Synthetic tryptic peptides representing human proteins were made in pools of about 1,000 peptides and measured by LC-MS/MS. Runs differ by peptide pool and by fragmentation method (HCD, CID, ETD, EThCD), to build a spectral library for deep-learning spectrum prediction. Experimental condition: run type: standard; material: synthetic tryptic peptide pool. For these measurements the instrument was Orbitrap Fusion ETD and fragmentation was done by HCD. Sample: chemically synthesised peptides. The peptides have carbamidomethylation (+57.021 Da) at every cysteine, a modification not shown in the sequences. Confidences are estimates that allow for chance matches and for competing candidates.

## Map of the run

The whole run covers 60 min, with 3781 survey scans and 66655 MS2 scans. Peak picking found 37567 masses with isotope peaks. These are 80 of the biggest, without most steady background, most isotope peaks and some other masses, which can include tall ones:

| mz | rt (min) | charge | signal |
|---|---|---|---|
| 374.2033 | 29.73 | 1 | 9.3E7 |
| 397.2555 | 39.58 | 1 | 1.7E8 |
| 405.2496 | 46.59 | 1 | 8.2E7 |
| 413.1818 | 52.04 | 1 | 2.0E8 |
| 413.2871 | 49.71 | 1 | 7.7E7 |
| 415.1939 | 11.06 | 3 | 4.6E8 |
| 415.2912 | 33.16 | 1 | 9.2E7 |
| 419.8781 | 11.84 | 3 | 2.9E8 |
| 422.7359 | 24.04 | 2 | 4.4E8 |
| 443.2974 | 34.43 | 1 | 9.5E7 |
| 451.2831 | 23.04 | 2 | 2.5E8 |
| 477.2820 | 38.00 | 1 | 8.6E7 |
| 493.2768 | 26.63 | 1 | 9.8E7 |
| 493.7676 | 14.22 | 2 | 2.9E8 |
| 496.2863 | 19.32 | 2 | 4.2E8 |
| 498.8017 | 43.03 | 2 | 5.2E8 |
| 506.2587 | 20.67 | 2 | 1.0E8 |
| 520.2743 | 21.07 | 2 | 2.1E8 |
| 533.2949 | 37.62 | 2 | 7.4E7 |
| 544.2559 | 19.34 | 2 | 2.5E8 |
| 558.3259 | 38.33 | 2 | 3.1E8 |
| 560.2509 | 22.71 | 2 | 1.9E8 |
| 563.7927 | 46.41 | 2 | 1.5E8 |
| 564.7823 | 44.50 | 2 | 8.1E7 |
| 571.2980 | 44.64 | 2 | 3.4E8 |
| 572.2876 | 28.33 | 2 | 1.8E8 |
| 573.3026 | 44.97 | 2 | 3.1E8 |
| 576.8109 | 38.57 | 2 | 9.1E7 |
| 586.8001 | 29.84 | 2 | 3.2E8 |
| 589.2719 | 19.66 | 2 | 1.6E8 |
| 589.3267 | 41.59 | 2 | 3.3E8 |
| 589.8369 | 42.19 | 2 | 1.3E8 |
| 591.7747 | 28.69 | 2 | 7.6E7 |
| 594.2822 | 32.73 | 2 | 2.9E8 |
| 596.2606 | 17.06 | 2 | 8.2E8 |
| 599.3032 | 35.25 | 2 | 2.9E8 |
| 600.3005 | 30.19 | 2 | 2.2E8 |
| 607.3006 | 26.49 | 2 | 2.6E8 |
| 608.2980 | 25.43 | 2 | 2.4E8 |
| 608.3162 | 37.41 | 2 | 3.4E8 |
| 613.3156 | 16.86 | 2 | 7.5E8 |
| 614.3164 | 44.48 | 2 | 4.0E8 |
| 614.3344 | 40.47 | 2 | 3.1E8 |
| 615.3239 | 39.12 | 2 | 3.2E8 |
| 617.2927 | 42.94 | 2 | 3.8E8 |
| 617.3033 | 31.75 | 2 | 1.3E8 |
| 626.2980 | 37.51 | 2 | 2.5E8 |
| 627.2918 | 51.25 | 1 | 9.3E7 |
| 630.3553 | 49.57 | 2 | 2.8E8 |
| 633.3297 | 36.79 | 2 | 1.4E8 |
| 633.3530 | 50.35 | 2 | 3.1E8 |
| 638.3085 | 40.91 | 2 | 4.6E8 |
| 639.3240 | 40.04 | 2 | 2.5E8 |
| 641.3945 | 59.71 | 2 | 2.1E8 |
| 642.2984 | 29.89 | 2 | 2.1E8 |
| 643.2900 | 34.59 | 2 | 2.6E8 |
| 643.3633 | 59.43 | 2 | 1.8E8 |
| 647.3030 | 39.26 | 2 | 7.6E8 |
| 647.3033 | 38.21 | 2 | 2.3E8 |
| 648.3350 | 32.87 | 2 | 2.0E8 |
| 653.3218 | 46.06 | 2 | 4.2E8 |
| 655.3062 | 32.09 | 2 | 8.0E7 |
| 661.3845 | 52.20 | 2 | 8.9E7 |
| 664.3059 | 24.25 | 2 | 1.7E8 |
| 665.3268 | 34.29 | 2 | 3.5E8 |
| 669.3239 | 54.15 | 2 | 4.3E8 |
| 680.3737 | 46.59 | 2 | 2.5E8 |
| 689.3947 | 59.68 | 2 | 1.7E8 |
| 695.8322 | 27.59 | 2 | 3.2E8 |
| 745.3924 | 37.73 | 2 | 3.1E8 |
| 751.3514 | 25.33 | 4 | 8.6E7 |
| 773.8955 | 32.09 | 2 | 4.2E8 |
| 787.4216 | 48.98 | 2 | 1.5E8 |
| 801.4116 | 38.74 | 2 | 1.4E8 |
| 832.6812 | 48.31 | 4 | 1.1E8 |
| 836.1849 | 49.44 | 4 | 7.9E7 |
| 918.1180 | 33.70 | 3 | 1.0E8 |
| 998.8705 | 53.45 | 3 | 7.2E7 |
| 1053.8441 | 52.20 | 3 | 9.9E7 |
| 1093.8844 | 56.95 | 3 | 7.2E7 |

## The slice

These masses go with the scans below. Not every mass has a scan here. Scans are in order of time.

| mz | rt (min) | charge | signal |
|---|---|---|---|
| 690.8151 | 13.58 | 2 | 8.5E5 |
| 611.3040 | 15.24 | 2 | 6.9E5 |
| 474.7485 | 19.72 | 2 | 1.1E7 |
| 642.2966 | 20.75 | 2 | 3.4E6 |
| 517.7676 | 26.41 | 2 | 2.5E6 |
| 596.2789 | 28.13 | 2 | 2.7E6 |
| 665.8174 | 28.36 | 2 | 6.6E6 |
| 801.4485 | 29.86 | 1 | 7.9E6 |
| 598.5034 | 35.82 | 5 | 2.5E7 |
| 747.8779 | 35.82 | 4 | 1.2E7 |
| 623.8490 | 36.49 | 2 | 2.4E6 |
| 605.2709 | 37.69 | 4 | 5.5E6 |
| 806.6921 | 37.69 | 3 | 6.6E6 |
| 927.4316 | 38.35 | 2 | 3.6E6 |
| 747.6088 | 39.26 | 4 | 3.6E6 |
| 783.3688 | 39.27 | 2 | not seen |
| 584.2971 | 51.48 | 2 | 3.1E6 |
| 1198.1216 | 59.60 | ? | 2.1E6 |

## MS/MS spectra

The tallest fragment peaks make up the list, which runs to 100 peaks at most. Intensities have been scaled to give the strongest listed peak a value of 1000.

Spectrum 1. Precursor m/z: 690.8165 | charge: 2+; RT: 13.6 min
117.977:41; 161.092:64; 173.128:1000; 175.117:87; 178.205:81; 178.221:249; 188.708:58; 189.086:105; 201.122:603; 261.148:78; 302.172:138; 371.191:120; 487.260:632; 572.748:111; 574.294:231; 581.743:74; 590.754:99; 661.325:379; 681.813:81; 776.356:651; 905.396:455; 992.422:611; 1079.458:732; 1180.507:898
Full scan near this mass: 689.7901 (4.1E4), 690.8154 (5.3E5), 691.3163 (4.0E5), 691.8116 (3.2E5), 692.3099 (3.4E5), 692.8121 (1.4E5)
Putative IDs:
1. SITSSEDSSPSQR (firm)
Assignments:
161.092: internal TS-CO
173.128: a2
175.117: y1
189.086: internal TS
201.122: b2
302.172: b3
371.191: b4-H2O
487.260: y4
574.294: y5
581.743: y11-H2O++
590.754: y11++
661.325: y6
681.813: precursor-H2O++
776.356: y7
905.396: y8
992.422: y9
1079.458: y10
1180.507: y11

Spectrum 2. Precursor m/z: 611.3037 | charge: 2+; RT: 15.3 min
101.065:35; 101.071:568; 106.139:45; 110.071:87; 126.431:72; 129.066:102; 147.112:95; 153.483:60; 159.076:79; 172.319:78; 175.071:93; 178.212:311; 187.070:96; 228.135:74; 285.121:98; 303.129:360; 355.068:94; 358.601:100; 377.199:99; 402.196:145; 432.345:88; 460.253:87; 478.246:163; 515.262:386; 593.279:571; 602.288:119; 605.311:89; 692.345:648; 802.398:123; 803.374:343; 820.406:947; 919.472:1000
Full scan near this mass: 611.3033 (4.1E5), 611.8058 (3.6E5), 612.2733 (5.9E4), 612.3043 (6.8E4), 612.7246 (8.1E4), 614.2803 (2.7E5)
Putative IDs:
1. SSQVQVDTTEK (firm)
Assignments:
101.071: immonium Q
147.112: y1
175.071: b2
228.135: internal QV
285.121: b3-H2O
303.129: b3
377.199: y3
402.196: b4
478.246: y4
515.262: y9-H2O++
593.279: y5
602.288: precursor-H2O++
692.345: y6
802.398: y7-H2O
803.374: y7-NH3
820.406: y7
919.472: y8

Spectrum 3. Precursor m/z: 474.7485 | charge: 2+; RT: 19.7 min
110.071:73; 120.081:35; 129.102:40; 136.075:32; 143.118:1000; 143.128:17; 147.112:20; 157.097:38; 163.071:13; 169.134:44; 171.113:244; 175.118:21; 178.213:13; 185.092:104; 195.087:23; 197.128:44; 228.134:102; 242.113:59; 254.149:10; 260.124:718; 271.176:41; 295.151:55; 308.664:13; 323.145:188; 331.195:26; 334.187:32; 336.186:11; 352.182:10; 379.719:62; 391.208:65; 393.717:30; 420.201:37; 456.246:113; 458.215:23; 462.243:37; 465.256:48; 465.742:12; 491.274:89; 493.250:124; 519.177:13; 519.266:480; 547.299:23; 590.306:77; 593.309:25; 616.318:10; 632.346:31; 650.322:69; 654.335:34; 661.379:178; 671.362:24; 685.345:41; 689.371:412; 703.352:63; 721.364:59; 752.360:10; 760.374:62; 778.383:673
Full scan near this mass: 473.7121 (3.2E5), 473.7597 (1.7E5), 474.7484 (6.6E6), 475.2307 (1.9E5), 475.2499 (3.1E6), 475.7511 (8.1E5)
Putative IDs:
1. GLGAGHPVPSG (firm)
Assignments:
110.071: immonium H
143.118: a2
157.097: internal PS-CO
163.071: y2
169.134: internal PV-CO
171.113: b2
185.092: internal PS
195.087: internal GH
197.128: internal PV
228.134: b3
242.113: y3-H2O
260.124: y3
323.145: internal GAGH
334.187: internal HPV
336.186: b8-H2O++
352.182: y8-H2O++
391.208: internal GHPV
393.717: b9++
456.246: y5
465.256: a6
465.742: precursor-H2O++
493.250: b6
590.306: b7
593.309: y6
650.322: y7
661.379: a8
671.362: b8-H2O
689.371: b8
703.352: y8-H2O
721.364: y8
760.374: y9-H2O
778.383: y9

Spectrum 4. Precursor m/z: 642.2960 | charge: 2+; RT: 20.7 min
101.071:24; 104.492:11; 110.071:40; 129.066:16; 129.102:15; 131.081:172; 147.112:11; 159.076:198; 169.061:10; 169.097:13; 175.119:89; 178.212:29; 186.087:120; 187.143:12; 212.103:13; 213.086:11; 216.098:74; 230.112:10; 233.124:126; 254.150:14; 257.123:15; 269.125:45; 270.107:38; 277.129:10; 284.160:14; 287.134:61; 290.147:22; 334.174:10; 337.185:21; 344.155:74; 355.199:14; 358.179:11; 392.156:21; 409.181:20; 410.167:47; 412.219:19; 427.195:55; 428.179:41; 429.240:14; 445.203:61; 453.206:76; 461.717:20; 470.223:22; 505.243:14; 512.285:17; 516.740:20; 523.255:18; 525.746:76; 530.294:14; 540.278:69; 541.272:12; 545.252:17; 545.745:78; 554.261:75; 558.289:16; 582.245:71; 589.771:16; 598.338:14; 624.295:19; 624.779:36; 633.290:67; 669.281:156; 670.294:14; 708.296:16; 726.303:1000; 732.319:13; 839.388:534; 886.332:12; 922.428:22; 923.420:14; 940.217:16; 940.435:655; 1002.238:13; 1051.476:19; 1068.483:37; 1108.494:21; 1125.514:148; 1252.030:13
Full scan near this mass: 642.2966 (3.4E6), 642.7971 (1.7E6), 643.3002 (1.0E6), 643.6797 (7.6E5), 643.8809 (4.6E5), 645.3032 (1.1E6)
Putative IDs:
1. SAGQTLGSEYDR (firm)
Assignments:
101.071: immonium Q
129.066: internal AG
131.081: a2
159.076: b2
175.119: y1
186.087: internal GQ
212.103: internal QT-H2O
216.098: b3
230.112: internal QT
257.123: internal AGQ
269.125: internal GQT-H2O
287.134: internal GQT
290.147: y2
344.155: b4
427.195: b5-H2O
428.179: b5-NH3
445.203: b5
453.206: y3
461.717: y8-H2O++
525.746: y9-H2O++
530.294: a6
540.278: b6-H2O
541.272: b6-H2O isotope
554.261: y10-H2O++
558.289: b6
582.245: y4
589.771: y11-H2O++
633.290: precursor-H2O++
669.281: y5
670.294: y5 isotope
708.296: y6-H2O
726.303: y6
839.388: y7
922.428: y8-H2O
923.420: y8-NH3
940.435: y8
1051.476: y9-NH3
1068.483: y9
1108.494: y10-NH3
1125.514: y10

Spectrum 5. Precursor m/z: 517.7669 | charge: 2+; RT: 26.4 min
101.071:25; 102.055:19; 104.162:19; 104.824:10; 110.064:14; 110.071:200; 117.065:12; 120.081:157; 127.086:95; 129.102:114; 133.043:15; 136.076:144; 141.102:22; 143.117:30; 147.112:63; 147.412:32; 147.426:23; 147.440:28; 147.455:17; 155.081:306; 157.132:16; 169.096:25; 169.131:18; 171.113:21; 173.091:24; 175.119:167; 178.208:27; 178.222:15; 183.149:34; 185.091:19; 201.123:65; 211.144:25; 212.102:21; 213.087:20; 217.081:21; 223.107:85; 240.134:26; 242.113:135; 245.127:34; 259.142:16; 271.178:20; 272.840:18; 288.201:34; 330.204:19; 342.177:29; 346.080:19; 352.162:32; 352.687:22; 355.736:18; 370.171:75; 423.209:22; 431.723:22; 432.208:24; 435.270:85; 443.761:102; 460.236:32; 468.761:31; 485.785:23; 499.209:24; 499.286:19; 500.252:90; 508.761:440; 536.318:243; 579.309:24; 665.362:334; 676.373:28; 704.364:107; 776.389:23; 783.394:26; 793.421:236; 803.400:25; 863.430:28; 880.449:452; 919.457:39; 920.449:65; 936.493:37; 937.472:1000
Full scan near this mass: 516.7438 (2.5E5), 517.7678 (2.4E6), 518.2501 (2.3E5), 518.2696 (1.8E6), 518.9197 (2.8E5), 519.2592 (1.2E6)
Putative IDs:
1. PGSQETFLR (firm)
Assignments:
101.071: immonium Q
102.055: immonium E
120.081: immonium F
127.086: a2
155.081: b2
175.119: y1
242.113: b3
271.178: y2-NH3
288.201: y2
342.177: a4
352.162: b4-H2O
370.171: b4
431.723: y7-H2O++
435.270: y3
460.236: y8-H2O++
499.209: b5
508.761: precursor-H2O++
536.318: y4
665.362: y5
776.389: y6-NH3
793.421: y6
863.430: y7-NH3
880.449: y7
919.457: y8-H2O
920.449: y8-NH3
937.472: y8

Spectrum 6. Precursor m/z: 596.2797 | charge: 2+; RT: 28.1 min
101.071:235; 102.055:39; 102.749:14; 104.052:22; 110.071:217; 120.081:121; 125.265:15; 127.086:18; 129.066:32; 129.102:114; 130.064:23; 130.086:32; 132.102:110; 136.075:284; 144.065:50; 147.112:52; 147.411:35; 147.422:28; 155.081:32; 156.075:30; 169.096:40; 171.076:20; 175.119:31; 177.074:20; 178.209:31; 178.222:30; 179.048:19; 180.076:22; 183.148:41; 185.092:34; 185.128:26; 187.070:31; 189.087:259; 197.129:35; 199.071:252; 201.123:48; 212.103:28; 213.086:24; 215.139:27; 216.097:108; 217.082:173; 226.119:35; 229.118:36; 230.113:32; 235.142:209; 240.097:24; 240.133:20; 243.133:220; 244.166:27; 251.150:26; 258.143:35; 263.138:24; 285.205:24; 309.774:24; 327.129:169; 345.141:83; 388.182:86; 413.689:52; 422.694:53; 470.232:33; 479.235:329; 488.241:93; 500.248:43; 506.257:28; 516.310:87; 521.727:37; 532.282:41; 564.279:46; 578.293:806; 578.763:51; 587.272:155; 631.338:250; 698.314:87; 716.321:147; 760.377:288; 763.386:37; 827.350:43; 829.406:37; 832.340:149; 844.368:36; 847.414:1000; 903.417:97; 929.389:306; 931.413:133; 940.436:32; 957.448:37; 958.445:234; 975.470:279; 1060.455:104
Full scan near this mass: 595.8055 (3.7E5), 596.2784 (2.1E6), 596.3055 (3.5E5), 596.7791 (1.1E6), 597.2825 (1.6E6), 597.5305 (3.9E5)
Putative IDs:
1. DTQSEDRVEL (firm)
Assignments:
101.071: immonium Q
102.055: immonium E
132.102: y1
189.087: a2
199.071: b2-H2O
201.123: internal VE-CO
212.103: internal TQ-H2O
216.097: internal QS
217.082: b2
229.118: internal VE
230.113: internal TQ
243.133: y2-H2O
327.129: b3-H2O
345.141: b3
479.235: y8-H2O++
488.241: y8++
500.248: internal EDRV
516.310: y4
521.727: b9-H2O++
587.272: precursor-H2O++
631.338: y5
760.377: y6
829.406: y7-H2O
832.340: b7
847.414: y7
903.417: a8
931.413: b8
957.448: y8-H2O
958.445: y8-NH3
975.470: y8
1060.455: b9

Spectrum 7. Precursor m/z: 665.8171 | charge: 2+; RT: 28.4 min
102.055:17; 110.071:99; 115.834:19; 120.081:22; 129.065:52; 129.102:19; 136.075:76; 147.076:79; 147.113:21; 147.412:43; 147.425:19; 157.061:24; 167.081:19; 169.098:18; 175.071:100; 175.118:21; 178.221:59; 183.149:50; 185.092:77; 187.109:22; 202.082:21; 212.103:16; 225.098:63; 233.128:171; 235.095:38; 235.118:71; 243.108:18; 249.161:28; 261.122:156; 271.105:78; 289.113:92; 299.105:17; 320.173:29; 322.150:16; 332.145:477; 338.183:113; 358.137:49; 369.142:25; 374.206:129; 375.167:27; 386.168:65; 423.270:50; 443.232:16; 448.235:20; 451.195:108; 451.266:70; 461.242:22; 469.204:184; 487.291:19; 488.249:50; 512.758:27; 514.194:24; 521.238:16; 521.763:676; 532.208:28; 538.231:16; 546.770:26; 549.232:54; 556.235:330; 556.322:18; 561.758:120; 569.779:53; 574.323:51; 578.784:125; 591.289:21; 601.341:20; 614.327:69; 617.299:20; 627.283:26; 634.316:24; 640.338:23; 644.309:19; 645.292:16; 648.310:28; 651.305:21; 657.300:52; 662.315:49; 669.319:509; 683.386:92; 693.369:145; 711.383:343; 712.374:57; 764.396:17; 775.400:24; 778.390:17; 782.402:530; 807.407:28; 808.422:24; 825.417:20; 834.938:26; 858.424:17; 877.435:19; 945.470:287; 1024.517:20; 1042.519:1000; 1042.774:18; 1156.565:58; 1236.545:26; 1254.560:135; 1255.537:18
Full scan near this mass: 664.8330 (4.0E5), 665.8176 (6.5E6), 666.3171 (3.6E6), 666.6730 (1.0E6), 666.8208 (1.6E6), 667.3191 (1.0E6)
Putative IDs:
1. SSNPYLLSHPSE (firm)
Assignments:
102.055: immonium E
110.071: immonium H
136.075: immonium Y
147.076: a2
157.061: b2-H2O
167.081: internal PS-H2O
175.071: b2
185.092: internal PS
202.082: internal SN
212.103: internal NP
225.098: internal SH
235.095: y2
235.118: internal HP
261.122: a3
271.105: b3-H2O
289.113: b3
320.173: internal LSH-H2O
322.150: internal SHP
332.145: y3
338.183: internal LSH
369.142: b4-NH3
374.206: internal PYL
375.167: internal NPY
386.168: b4
451.195: y4-H2O
451.266: internal LLSH
469.204: y4
487.291: internal PYLL
488.249: internal NPYL
512.758: y9-H2O++
521.238: a5
521.763: y9++
532.208: b5-NH3
538.231: y5-H2O
549.232: b5
556.235: y5
569.779: y10-H2O++
574.323: internal PYLLS
578.784: y10++
634.316: a6
644.309: b6-H2O
645.292: b6-NH3
651.305: y6-H2O
657.300: precursor-NH3++
662.315: b6
669.319: y6
711.383: internal PYLLSH
764.396: y7-H2O
775.400: b7
782.402: y7
945.470: y8
1024.517: y9-H2O
1042.519: y9
1156.565: y10

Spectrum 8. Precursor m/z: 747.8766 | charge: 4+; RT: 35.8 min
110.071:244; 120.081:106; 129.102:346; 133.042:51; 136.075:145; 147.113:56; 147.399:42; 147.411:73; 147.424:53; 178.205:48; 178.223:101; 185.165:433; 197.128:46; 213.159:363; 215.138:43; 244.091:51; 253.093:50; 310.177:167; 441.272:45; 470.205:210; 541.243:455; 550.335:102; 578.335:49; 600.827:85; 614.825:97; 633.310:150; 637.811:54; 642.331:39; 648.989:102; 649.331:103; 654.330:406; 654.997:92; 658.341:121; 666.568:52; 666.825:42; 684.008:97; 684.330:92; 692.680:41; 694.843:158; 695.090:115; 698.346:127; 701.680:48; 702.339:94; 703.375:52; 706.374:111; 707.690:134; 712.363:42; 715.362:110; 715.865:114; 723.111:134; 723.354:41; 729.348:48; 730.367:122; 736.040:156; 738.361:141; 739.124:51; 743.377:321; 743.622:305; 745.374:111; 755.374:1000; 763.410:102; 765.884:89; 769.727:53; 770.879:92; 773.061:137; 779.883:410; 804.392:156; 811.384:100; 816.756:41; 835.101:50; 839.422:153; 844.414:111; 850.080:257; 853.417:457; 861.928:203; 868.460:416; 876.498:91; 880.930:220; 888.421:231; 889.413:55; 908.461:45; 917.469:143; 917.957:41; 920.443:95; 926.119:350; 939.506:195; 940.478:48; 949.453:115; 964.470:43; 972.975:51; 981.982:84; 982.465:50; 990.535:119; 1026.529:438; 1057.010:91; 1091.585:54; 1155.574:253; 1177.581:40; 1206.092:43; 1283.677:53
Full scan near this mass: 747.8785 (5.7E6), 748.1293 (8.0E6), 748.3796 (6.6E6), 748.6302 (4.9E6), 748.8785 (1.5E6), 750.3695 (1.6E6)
Putative IDs:
1. VLLDHGAGINTHSNEFKESALTLACYK (firm)
Assignments:
110.071: immonium H
120.081: immonium F
129.102: y1-H2O
133.042: immonium C(cam)
136.075: immonium Y
147.113: y1
185.165: a2
197.128: internal LT-H2O
213.159: b2
215.138: internal LT
244.091: internal NE
253.093: internal DH
310.177: y2
441.272: b4
470.205: y3
541.243: y4
550.335: a5
578.335: b5
614.825: b12++
633.310: y16+++
642.331: y11++
649.331: b13-H2O++
654.330: y5
654.997: b18+++
658.341: b13++
666.568: y24++++
666.825: y24++++ isotope
684.008: b19+++
694.843: y25++++
695.090: y25++++ isotope
707.690: b20+++
715.362: b14++
715.865: y12++
723.111: y26++++
723.354: y26++++ isotope
738.361: y6-NH3
743.377: precursor-H2O++++
743.622: precursor-NH3++++
745.374: b21+++
755.374: y6
763.410: b8
770.879: b15-H2O++
779.883: b15++
804.392: y22+++
816.756: b23+++
844.414: b16-H2O++
850.080: y23+++
853.417: b16++
868.460: y7
876.498: b9
880.930: y15++
888.421: y24+++
908.461: b17-H2O++
917.469: b17++
917.957: b17++ isotope
926.119: y25+++
939.506: y8
949.453: y16++
972.975: b18-H2O++
981.982: b18++
990.535: b10
1026.529: y9
1057.010: y18++
1091.585: b11
1155.574: y10
1177.581: y21++
1206.092: y22++
1283.677: y11

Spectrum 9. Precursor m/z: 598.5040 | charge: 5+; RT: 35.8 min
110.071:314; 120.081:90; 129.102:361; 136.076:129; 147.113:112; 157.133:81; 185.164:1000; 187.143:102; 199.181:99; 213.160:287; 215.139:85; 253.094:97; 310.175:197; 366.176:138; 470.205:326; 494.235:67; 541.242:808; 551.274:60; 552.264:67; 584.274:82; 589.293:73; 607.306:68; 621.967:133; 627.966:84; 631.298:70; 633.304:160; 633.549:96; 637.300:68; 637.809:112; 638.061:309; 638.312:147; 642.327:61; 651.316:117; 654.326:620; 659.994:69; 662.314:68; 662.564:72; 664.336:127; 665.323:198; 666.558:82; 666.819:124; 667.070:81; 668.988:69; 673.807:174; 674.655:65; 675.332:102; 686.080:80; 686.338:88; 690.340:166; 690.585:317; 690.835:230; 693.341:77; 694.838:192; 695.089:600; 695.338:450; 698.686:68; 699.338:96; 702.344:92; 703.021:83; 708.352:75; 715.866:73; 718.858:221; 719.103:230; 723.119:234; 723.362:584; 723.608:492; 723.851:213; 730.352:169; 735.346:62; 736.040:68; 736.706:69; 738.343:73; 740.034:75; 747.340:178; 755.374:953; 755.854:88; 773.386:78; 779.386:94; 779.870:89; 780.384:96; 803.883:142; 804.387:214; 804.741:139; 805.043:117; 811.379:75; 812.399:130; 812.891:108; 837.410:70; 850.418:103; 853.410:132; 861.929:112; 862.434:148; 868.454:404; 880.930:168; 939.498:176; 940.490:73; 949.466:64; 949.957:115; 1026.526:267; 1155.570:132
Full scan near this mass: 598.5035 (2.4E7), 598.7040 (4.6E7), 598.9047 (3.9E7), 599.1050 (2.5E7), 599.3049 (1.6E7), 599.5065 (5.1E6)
Same neutral mass as scan 8, in a different charge state and at about the same time. The peaks in common include scan 8's y9, y10, y11++, y12++, y15++, y16++, y16+++ and y22+++.
Putative IDs:
1. VLLDHGAGINTHSNEFKESALTLACYK (firm)
Assignments:
110.071: immonium H
120.081: immonium F
129.102: y1-H2O
136.076: immonium Y
147.113: y1
185.164: a2
187.143: internal LT-CO
213.160: b2
215.139: internal LT
253.094: internal DH
310.175: y2
366.176: internal LDH
470.205: y3
541.242: y4
633.304: y16+++
637.300: y5-NH3
642.327: y11++
654.326: y5
715.866: y12++
738.343: y6-NH3
755.374: y6
779.870: b15++
780.384: y13++
804.387: y22+++
837.410: y14++
853.410: b16++
868.454: y7
880.930: y15++
939.498: y8
940.490: y8 isotope
949.466: y16++
949.957: y16++ isotope
1026.526: y9
1155.570: y10

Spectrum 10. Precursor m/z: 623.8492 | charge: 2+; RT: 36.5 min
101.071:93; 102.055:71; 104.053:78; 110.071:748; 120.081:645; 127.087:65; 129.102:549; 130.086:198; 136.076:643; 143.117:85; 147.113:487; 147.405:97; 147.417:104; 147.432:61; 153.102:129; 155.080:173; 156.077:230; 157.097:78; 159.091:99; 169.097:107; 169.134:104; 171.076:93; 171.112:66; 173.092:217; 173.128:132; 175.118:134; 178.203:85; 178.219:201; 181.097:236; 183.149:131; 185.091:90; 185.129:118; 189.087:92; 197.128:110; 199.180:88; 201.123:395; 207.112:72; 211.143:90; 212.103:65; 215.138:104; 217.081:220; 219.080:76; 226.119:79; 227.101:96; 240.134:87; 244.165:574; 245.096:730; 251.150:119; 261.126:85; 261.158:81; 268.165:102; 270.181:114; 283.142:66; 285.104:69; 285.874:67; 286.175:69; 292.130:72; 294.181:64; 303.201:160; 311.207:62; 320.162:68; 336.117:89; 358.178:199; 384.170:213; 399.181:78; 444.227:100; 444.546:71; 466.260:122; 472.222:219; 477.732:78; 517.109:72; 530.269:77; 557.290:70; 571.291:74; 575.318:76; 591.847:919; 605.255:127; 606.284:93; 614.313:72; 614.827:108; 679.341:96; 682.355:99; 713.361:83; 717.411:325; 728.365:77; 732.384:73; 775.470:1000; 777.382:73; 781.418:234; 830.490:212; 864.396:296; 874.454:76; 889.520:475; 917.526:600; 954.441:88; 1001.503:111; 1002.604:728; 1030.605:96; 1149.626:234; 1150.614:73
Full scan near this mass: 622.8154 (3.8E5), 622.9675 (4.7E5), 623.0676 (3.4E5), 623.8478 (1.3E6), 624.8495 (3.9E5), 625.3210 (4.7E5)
Putative IDs:
1. PM(+15.99)LNPIVYGVK (firm)
Assignments:
104.053: immonium M
129.102: y1-H2O
130.086: y1-NH3
136.076: immonium Y
147.113: y1
181.097: b2-CH4SO
245.096: b2
286.175: y3-NH3
294.181: b3-CH4SO
303.201: y3
320.162: internal VYG
358.178: b3
444.227: a4
466.260: y4
472.222: b4
575.318: y10++
591.847: precursor-CH4SO++
614.827: precursor-H2O++
682.355: b6
775.470: y7
781.418: b7
889.520: y8
1001.503: b9
1002.604: y9
1149.626: y10
1150.614: y10 isotope

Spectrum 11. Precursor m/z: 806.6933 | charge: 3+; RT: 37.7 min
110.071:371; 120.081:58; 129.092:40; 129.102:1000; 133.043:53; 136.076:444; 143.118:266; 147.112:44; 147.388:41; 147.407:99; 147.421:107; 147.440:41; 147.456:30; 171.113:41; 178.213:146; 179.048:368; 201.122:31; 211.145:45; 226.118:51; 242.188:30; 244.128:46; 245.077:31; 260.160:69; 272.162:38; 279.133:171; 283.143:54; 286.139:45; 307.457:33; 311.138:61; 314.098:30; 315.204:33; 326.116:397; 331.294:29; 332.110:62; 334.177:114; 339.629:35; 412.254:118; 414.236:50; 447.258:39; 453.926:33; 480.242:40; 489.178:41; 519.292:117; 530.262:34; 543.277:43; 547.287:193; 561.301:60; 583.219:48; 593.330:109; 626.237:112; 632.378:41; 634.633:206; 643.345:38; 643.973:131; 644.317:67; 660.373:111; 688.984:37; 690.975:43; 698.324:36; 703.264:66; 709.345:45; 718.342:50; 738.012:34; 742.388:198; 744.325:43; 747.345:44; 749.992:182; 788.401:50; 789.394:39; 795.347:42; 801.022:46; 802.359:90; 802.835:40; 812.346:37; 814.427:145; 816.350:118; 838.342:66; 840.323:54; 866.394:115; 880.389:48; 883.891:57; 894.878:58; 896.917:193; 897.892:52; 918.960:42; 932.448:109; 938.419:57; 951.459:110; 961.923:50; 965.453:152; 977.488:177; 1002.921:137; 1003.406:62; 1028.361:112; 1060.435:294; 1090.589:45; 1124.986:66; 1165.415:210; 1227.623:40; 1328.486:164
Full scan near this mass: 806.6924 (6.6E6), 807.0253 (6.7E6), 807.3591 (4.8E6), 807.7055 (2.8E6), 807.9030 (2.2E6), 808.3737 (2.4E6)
Putative IDs:
1. GLKDESLAYIYHCQNHYFC (firm)
Assignments:
110.071: immonium H
120.081: immonium F
133.043: immonium C(cam)
136.076: immonium Y
143.118: a2
171.113: b2
179.048: y1
201.122: internal SL
242.188: internal LK
244.128: internal KD
245.077: internal DE
272.162: internal SLA
283.143: internal YF-CO
311.138: internal YF
314.098: internal DES-H2O
326.116: y2
332.110: internal DES
414.236: b4
480.242: b9-H2O++
489.178: y3
543.277: b5
583.219: y8++
626.237: y4
749.992: y17+++
801.022: precursor-NH3+++
802.835: y11++
814.427: b8
838.342: y12++
894.878: y13++
896.917: b15++
965.453: b16++
977.488: b9
1002.921: y15++
1028.361: y7
1060.435: y16++
1090.589: b10
1165.415: y8
1328.486: y9

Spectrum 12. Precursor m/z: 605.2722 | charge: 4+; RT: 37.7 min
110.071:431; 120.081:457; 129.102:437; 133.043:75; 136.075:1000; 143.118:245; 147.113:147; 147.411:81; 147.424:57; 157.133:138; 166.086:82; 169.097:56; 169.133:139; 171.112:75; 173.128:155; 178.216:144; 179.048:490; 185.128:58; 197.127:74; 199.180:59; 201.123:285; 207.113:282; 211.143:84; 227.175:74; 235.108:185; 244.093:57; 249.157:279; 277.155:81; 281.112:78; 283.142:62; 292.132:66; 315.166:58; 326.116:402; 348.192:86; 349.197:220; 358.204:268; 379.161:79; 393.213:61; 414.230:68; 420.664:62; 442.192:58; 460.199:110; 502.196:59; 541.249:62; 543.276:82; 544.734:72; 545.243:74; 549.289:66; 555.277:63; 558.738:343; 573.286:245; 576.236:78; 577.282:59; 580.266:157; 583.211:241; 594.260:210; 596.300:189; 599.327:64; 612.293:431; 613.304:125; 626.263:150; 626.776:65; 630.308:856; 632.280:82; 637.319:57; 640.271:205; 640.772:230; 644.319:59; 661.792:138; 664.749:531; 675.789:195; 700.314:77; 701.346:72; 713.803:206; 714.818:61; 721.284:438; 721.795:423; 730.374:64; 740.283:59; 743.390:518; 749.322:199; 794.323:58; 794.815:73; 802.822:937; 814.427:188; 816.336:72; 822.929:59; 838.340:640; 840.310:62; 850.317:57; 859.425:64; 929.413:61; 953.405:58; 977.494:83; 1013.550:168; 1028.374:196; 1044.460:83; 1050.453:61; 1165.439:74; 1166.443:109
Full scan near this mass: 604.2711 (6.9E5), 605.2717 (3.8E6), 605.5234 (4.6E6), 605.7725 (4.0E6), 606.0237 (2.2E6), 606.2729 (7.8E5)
Same neutral mass as scan 11, in a different charge state and at about the same time. The peaks in common include that scan's b9, y1, y2, y7, y8, y8++, y11++ and y12++.
Putative IDs:
1. GLKDESLAYIYHCQNHYFC (firm)
Assignments:
110.071: immonium H
120.081: immonium F
133.043: immonium C(cam)
136.075: immonium Y
143.118: a2
157.133: internal LA-CO
171.112: b2
173.128: internal SL-CO
179.048: y1
185.128: internal LA
201.123: internal SL
207.113: internal AY-CO
235.108: internal AY
249.157: internal YI-CO
277.155: internal YI
326.116: y2
348.192: internal LAY
414.230: b4
460.199: internal KDES
543.276: b5
577.282: internal YIYH
583.211: y8++
612.293: b6-H2O
613.304: b6-H2O isotope
630.308: b6
664.749: y9++
721.284: y10++
721.795: y10++ isotope
740.283: y5
743.390: b7
802.822: y11++
814.427: b8
838.340: y12++
977.494: b9
1028.374: y7
1165.439: y8

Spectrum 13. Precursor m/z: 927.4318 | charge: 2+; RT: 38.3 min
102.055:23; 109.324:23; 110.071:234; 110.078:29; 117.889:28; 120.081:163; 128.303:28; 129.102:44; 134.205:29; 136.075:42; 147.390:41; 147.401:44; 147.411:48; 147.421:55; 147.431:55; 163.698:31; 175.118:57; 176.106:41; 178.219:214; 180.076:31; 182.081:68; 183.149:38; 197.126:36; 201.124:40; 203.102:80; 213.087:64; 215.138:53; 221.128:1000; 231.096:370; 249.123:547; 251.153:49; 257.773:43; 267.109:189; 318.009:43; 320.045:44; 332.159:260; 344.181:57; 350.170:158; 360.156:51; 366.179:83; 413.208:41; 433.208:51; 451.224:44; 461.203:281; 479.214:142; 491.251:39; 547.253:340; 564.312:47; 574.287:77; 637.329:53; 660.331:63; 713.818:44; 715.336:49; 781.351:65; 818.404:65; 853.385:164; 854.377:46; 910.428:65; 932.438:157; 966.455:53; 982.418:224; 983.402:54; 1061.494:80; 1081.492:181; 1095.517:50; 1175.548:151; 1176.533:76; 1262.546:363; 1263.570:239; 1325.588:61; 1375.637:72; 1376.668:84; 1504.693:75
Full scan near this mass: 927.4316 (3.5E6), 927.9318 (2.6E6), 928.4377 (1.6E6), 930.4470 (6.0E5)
Putative IDs:
1. TFTELSNENSALHEVY (firm)
Assignments:
102.055: immonium E
110.071: immonium H
120.081: immonium F
136.075: immonium Y
182.081: y1
201.124: internal LS
203.102: internal TE-CO
213.087: internal TE-H2O
221.128: a2
231.096: internal TE
249.123: b2
251.153: internal LH
267.109: internal HE
332.159: b3-H2O
344.181: internal TEL
350.170: b3
366.179: internal HEV
451.224: a4
461.203: b4-H2O
479.214: b4
491.251: internal FTEL
547.253: y4
574.287: b5-H2O
660.331: y5
818.404: y7
932.438: y8
1061.494: y9
1175.548: y10
1176.533: b11-H2O
1262.546: y11
1263.570: y11 isotope
1375.637: y12
1504.693: y13

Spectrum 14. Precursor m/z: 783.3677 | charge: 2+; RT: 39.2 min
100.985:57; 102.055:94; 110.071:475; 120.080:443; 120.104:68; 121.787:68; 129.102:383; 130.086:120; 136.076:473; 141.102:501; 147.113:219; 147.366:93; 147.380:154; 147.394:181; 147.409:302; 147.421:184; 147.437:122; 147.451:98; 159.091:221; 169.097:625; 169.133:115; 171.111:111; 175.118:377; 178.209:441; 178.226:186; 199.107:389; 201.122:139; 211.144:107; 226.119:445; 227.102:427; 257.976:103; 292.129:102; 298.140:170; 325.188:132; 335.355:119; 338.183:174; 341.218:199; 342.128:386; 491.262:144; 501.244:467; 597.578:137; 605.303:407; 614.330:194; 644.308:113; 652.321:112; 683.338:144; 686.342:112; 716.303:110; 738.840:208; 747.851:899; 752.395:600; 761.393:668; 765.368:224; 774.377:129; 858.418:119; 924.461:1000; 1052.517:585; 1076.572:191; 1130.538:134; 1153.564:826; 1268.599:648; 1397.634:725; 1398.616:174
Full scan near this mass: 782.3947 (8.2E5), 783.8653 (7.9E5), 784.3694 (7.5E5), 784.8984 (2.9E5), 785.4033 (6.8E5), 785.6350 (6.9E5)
Putative IDs:
1. APEDTQYFLYYR (firm)
Assignments:
102.055: immonium E
120.080: immonium F
136.076: immonium Y
141.102: a2
169.097: b2
175.118: y1
199.107: internal PE-CO
227.102: internal PE
292.129: internal QY
298.140: b3
338.183: y2
342.128: internal PED
501.244: y3
614.330: y4
738.840: y11-H2O++
747.851: y11++
761.393: y5
924.461: y6
1052.517: y7
1153.564: y8
1268.599: y9
1397.634: y10
1398.616: y10 isotope

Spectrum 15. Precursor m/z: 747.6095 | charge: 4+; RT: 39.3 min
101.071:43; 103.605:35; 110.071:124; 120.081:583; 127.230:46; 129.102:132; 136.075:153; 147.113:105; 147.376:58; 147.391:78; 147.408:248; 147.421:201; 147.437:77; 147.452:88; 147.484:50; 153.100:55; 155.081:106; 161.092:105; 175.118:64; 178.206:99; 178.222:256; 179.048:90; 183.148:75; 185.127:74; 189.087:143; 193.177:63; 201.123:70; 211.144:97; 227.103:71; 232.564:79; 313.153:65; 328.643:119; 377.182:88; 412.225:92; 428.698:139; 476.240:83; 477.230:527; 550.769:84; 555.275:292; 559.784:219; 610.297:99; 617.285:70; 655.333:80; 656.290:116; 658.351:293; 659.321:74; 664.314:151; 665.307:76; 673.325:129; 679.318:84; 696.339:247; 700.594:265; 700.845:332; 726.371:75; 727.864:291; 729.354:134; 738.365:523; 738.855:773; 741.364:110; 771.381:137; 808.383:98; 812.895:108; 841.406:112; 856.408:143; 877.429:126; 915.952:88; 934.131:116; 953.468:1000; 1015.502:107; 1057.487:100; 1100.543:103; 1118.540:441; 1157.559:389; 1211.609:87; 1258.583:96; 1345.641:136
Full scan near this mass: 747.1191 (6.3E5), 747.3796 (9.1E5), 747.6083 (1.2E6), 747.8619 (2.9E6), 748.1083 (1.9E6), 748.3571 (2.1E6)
Putative IDs:
1. TSPGGSYGHLSIGTMSPSLGFPAQMNHQK (good)
Assignments:
101.071: immonium Q
110.071: immonium H
120.081: immonium F
129.102: y1-H2O
136.075: immonium Y
147.113: y1
161.092: a2
189.087: b2
412.225: y3
428.698: y7++
477.230: y8++
550.769: y9++
700.594: y27++++
700.845: y27++++ isotope
727.864: y13++
771.381: y14++
856.408: y7
915.952: b19++
953.468: y8
1057.487: b22-H2O++
1100.543: y9
1157.559: b12

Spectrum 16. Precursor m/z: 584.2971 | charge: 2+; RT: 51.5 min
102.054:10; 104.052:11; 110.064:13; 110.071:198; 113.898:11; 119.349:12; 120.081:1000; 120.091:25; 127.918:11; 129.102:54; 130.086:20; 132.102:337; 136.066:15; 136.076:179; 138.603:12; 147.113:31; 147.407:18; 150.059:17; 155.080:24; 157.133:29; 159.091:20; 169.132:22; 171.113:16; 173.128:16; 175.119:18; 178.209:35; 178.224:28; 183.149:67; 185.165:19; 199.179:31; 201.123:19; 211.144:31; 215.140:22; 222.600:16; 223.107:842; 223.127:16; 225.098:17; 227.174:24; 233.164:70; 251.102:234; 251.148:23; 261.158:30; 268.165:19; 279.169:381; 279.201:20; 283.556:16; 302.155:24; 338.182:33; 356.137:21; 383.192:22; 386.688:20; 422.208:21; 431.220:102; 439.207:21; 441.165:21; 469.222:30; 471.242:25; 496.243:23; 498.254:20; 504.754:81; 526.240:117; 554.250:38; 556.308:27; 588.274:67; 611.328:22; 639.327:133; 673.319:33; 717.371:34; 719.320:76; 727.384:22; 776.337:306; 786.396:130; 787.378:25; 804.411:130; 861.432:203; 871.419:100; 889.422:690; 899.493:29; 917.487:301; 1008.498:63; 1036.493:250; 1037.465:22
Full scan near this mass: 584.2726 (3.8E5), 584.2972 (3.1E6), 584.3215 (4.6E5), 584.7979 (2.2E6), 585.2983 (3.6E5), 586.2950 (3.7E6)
Putative IDs:
1. SYLSHMGLFL (firm)
Assignments:
104.052: immonium M
110.071: immonium H
120.081: immonium F
132.102: y1
136.076: immonium Y
171.113: internal GL
173.128: internal LS-CO
201.123: internal LS
223.107: a2
225.098: internal SH
251.102: b2
261.158: y2-H2O
279.169: y2
302.155: internal MGL
338.182: internal LSH
356.137: internal SHM
439.207: internal HMGL
469.222: internal LSHM
588.274: b5
717.371: y6
719.320: b6
776.337: b7
786.396: y7-H2O
804.411: y7
861.432: a8
871.419: b8-H2O
889.422: b8
899.493: y8-H2O
917.487: y8
1008.498: a9
1036.493: b9

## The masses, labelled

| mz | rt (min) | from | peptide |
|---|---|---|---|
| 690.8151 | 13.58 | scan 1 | SITSSEDSSPSQR |
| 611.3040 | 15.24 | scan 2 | SSQVQVDTTEK |
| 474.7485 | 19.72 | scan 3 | GLGAGHPVPSG |
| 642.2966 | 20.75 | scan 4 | SAGQTLGSEYDR |
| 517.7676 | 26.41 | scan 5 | PGSQETFLR |
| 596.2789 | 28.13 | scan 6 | DTQSEDRVEL |
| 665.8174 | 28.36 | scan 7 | SSNPYLLSHPSE |
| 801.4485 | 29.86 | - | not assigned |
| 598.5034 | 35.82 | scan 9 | VLLDHGAGINTHSNEFKESALTLACYK |
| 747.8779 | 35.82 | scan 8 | VLLDHGAGINTHSNEFKESALTLACYK |
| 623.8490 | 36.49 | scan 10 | PM(+15.99)LNPIVYGVK |
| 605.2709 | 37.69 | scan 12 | GLKDESLAYIYHCQNHYFC |
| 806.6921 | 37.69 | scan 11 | GLKDESLAYIYHCQNHYFC |
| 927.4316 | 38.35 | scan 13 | TFTELSNENSALHEVY |
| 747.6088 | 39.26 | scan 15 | TSPGGSYGHLSIGTMSPSLGFPAQMNHQK |
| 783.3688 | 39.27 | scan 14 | APEDTQYFLYYR |
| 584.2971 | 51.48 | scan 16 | SYLSHMGLFL |
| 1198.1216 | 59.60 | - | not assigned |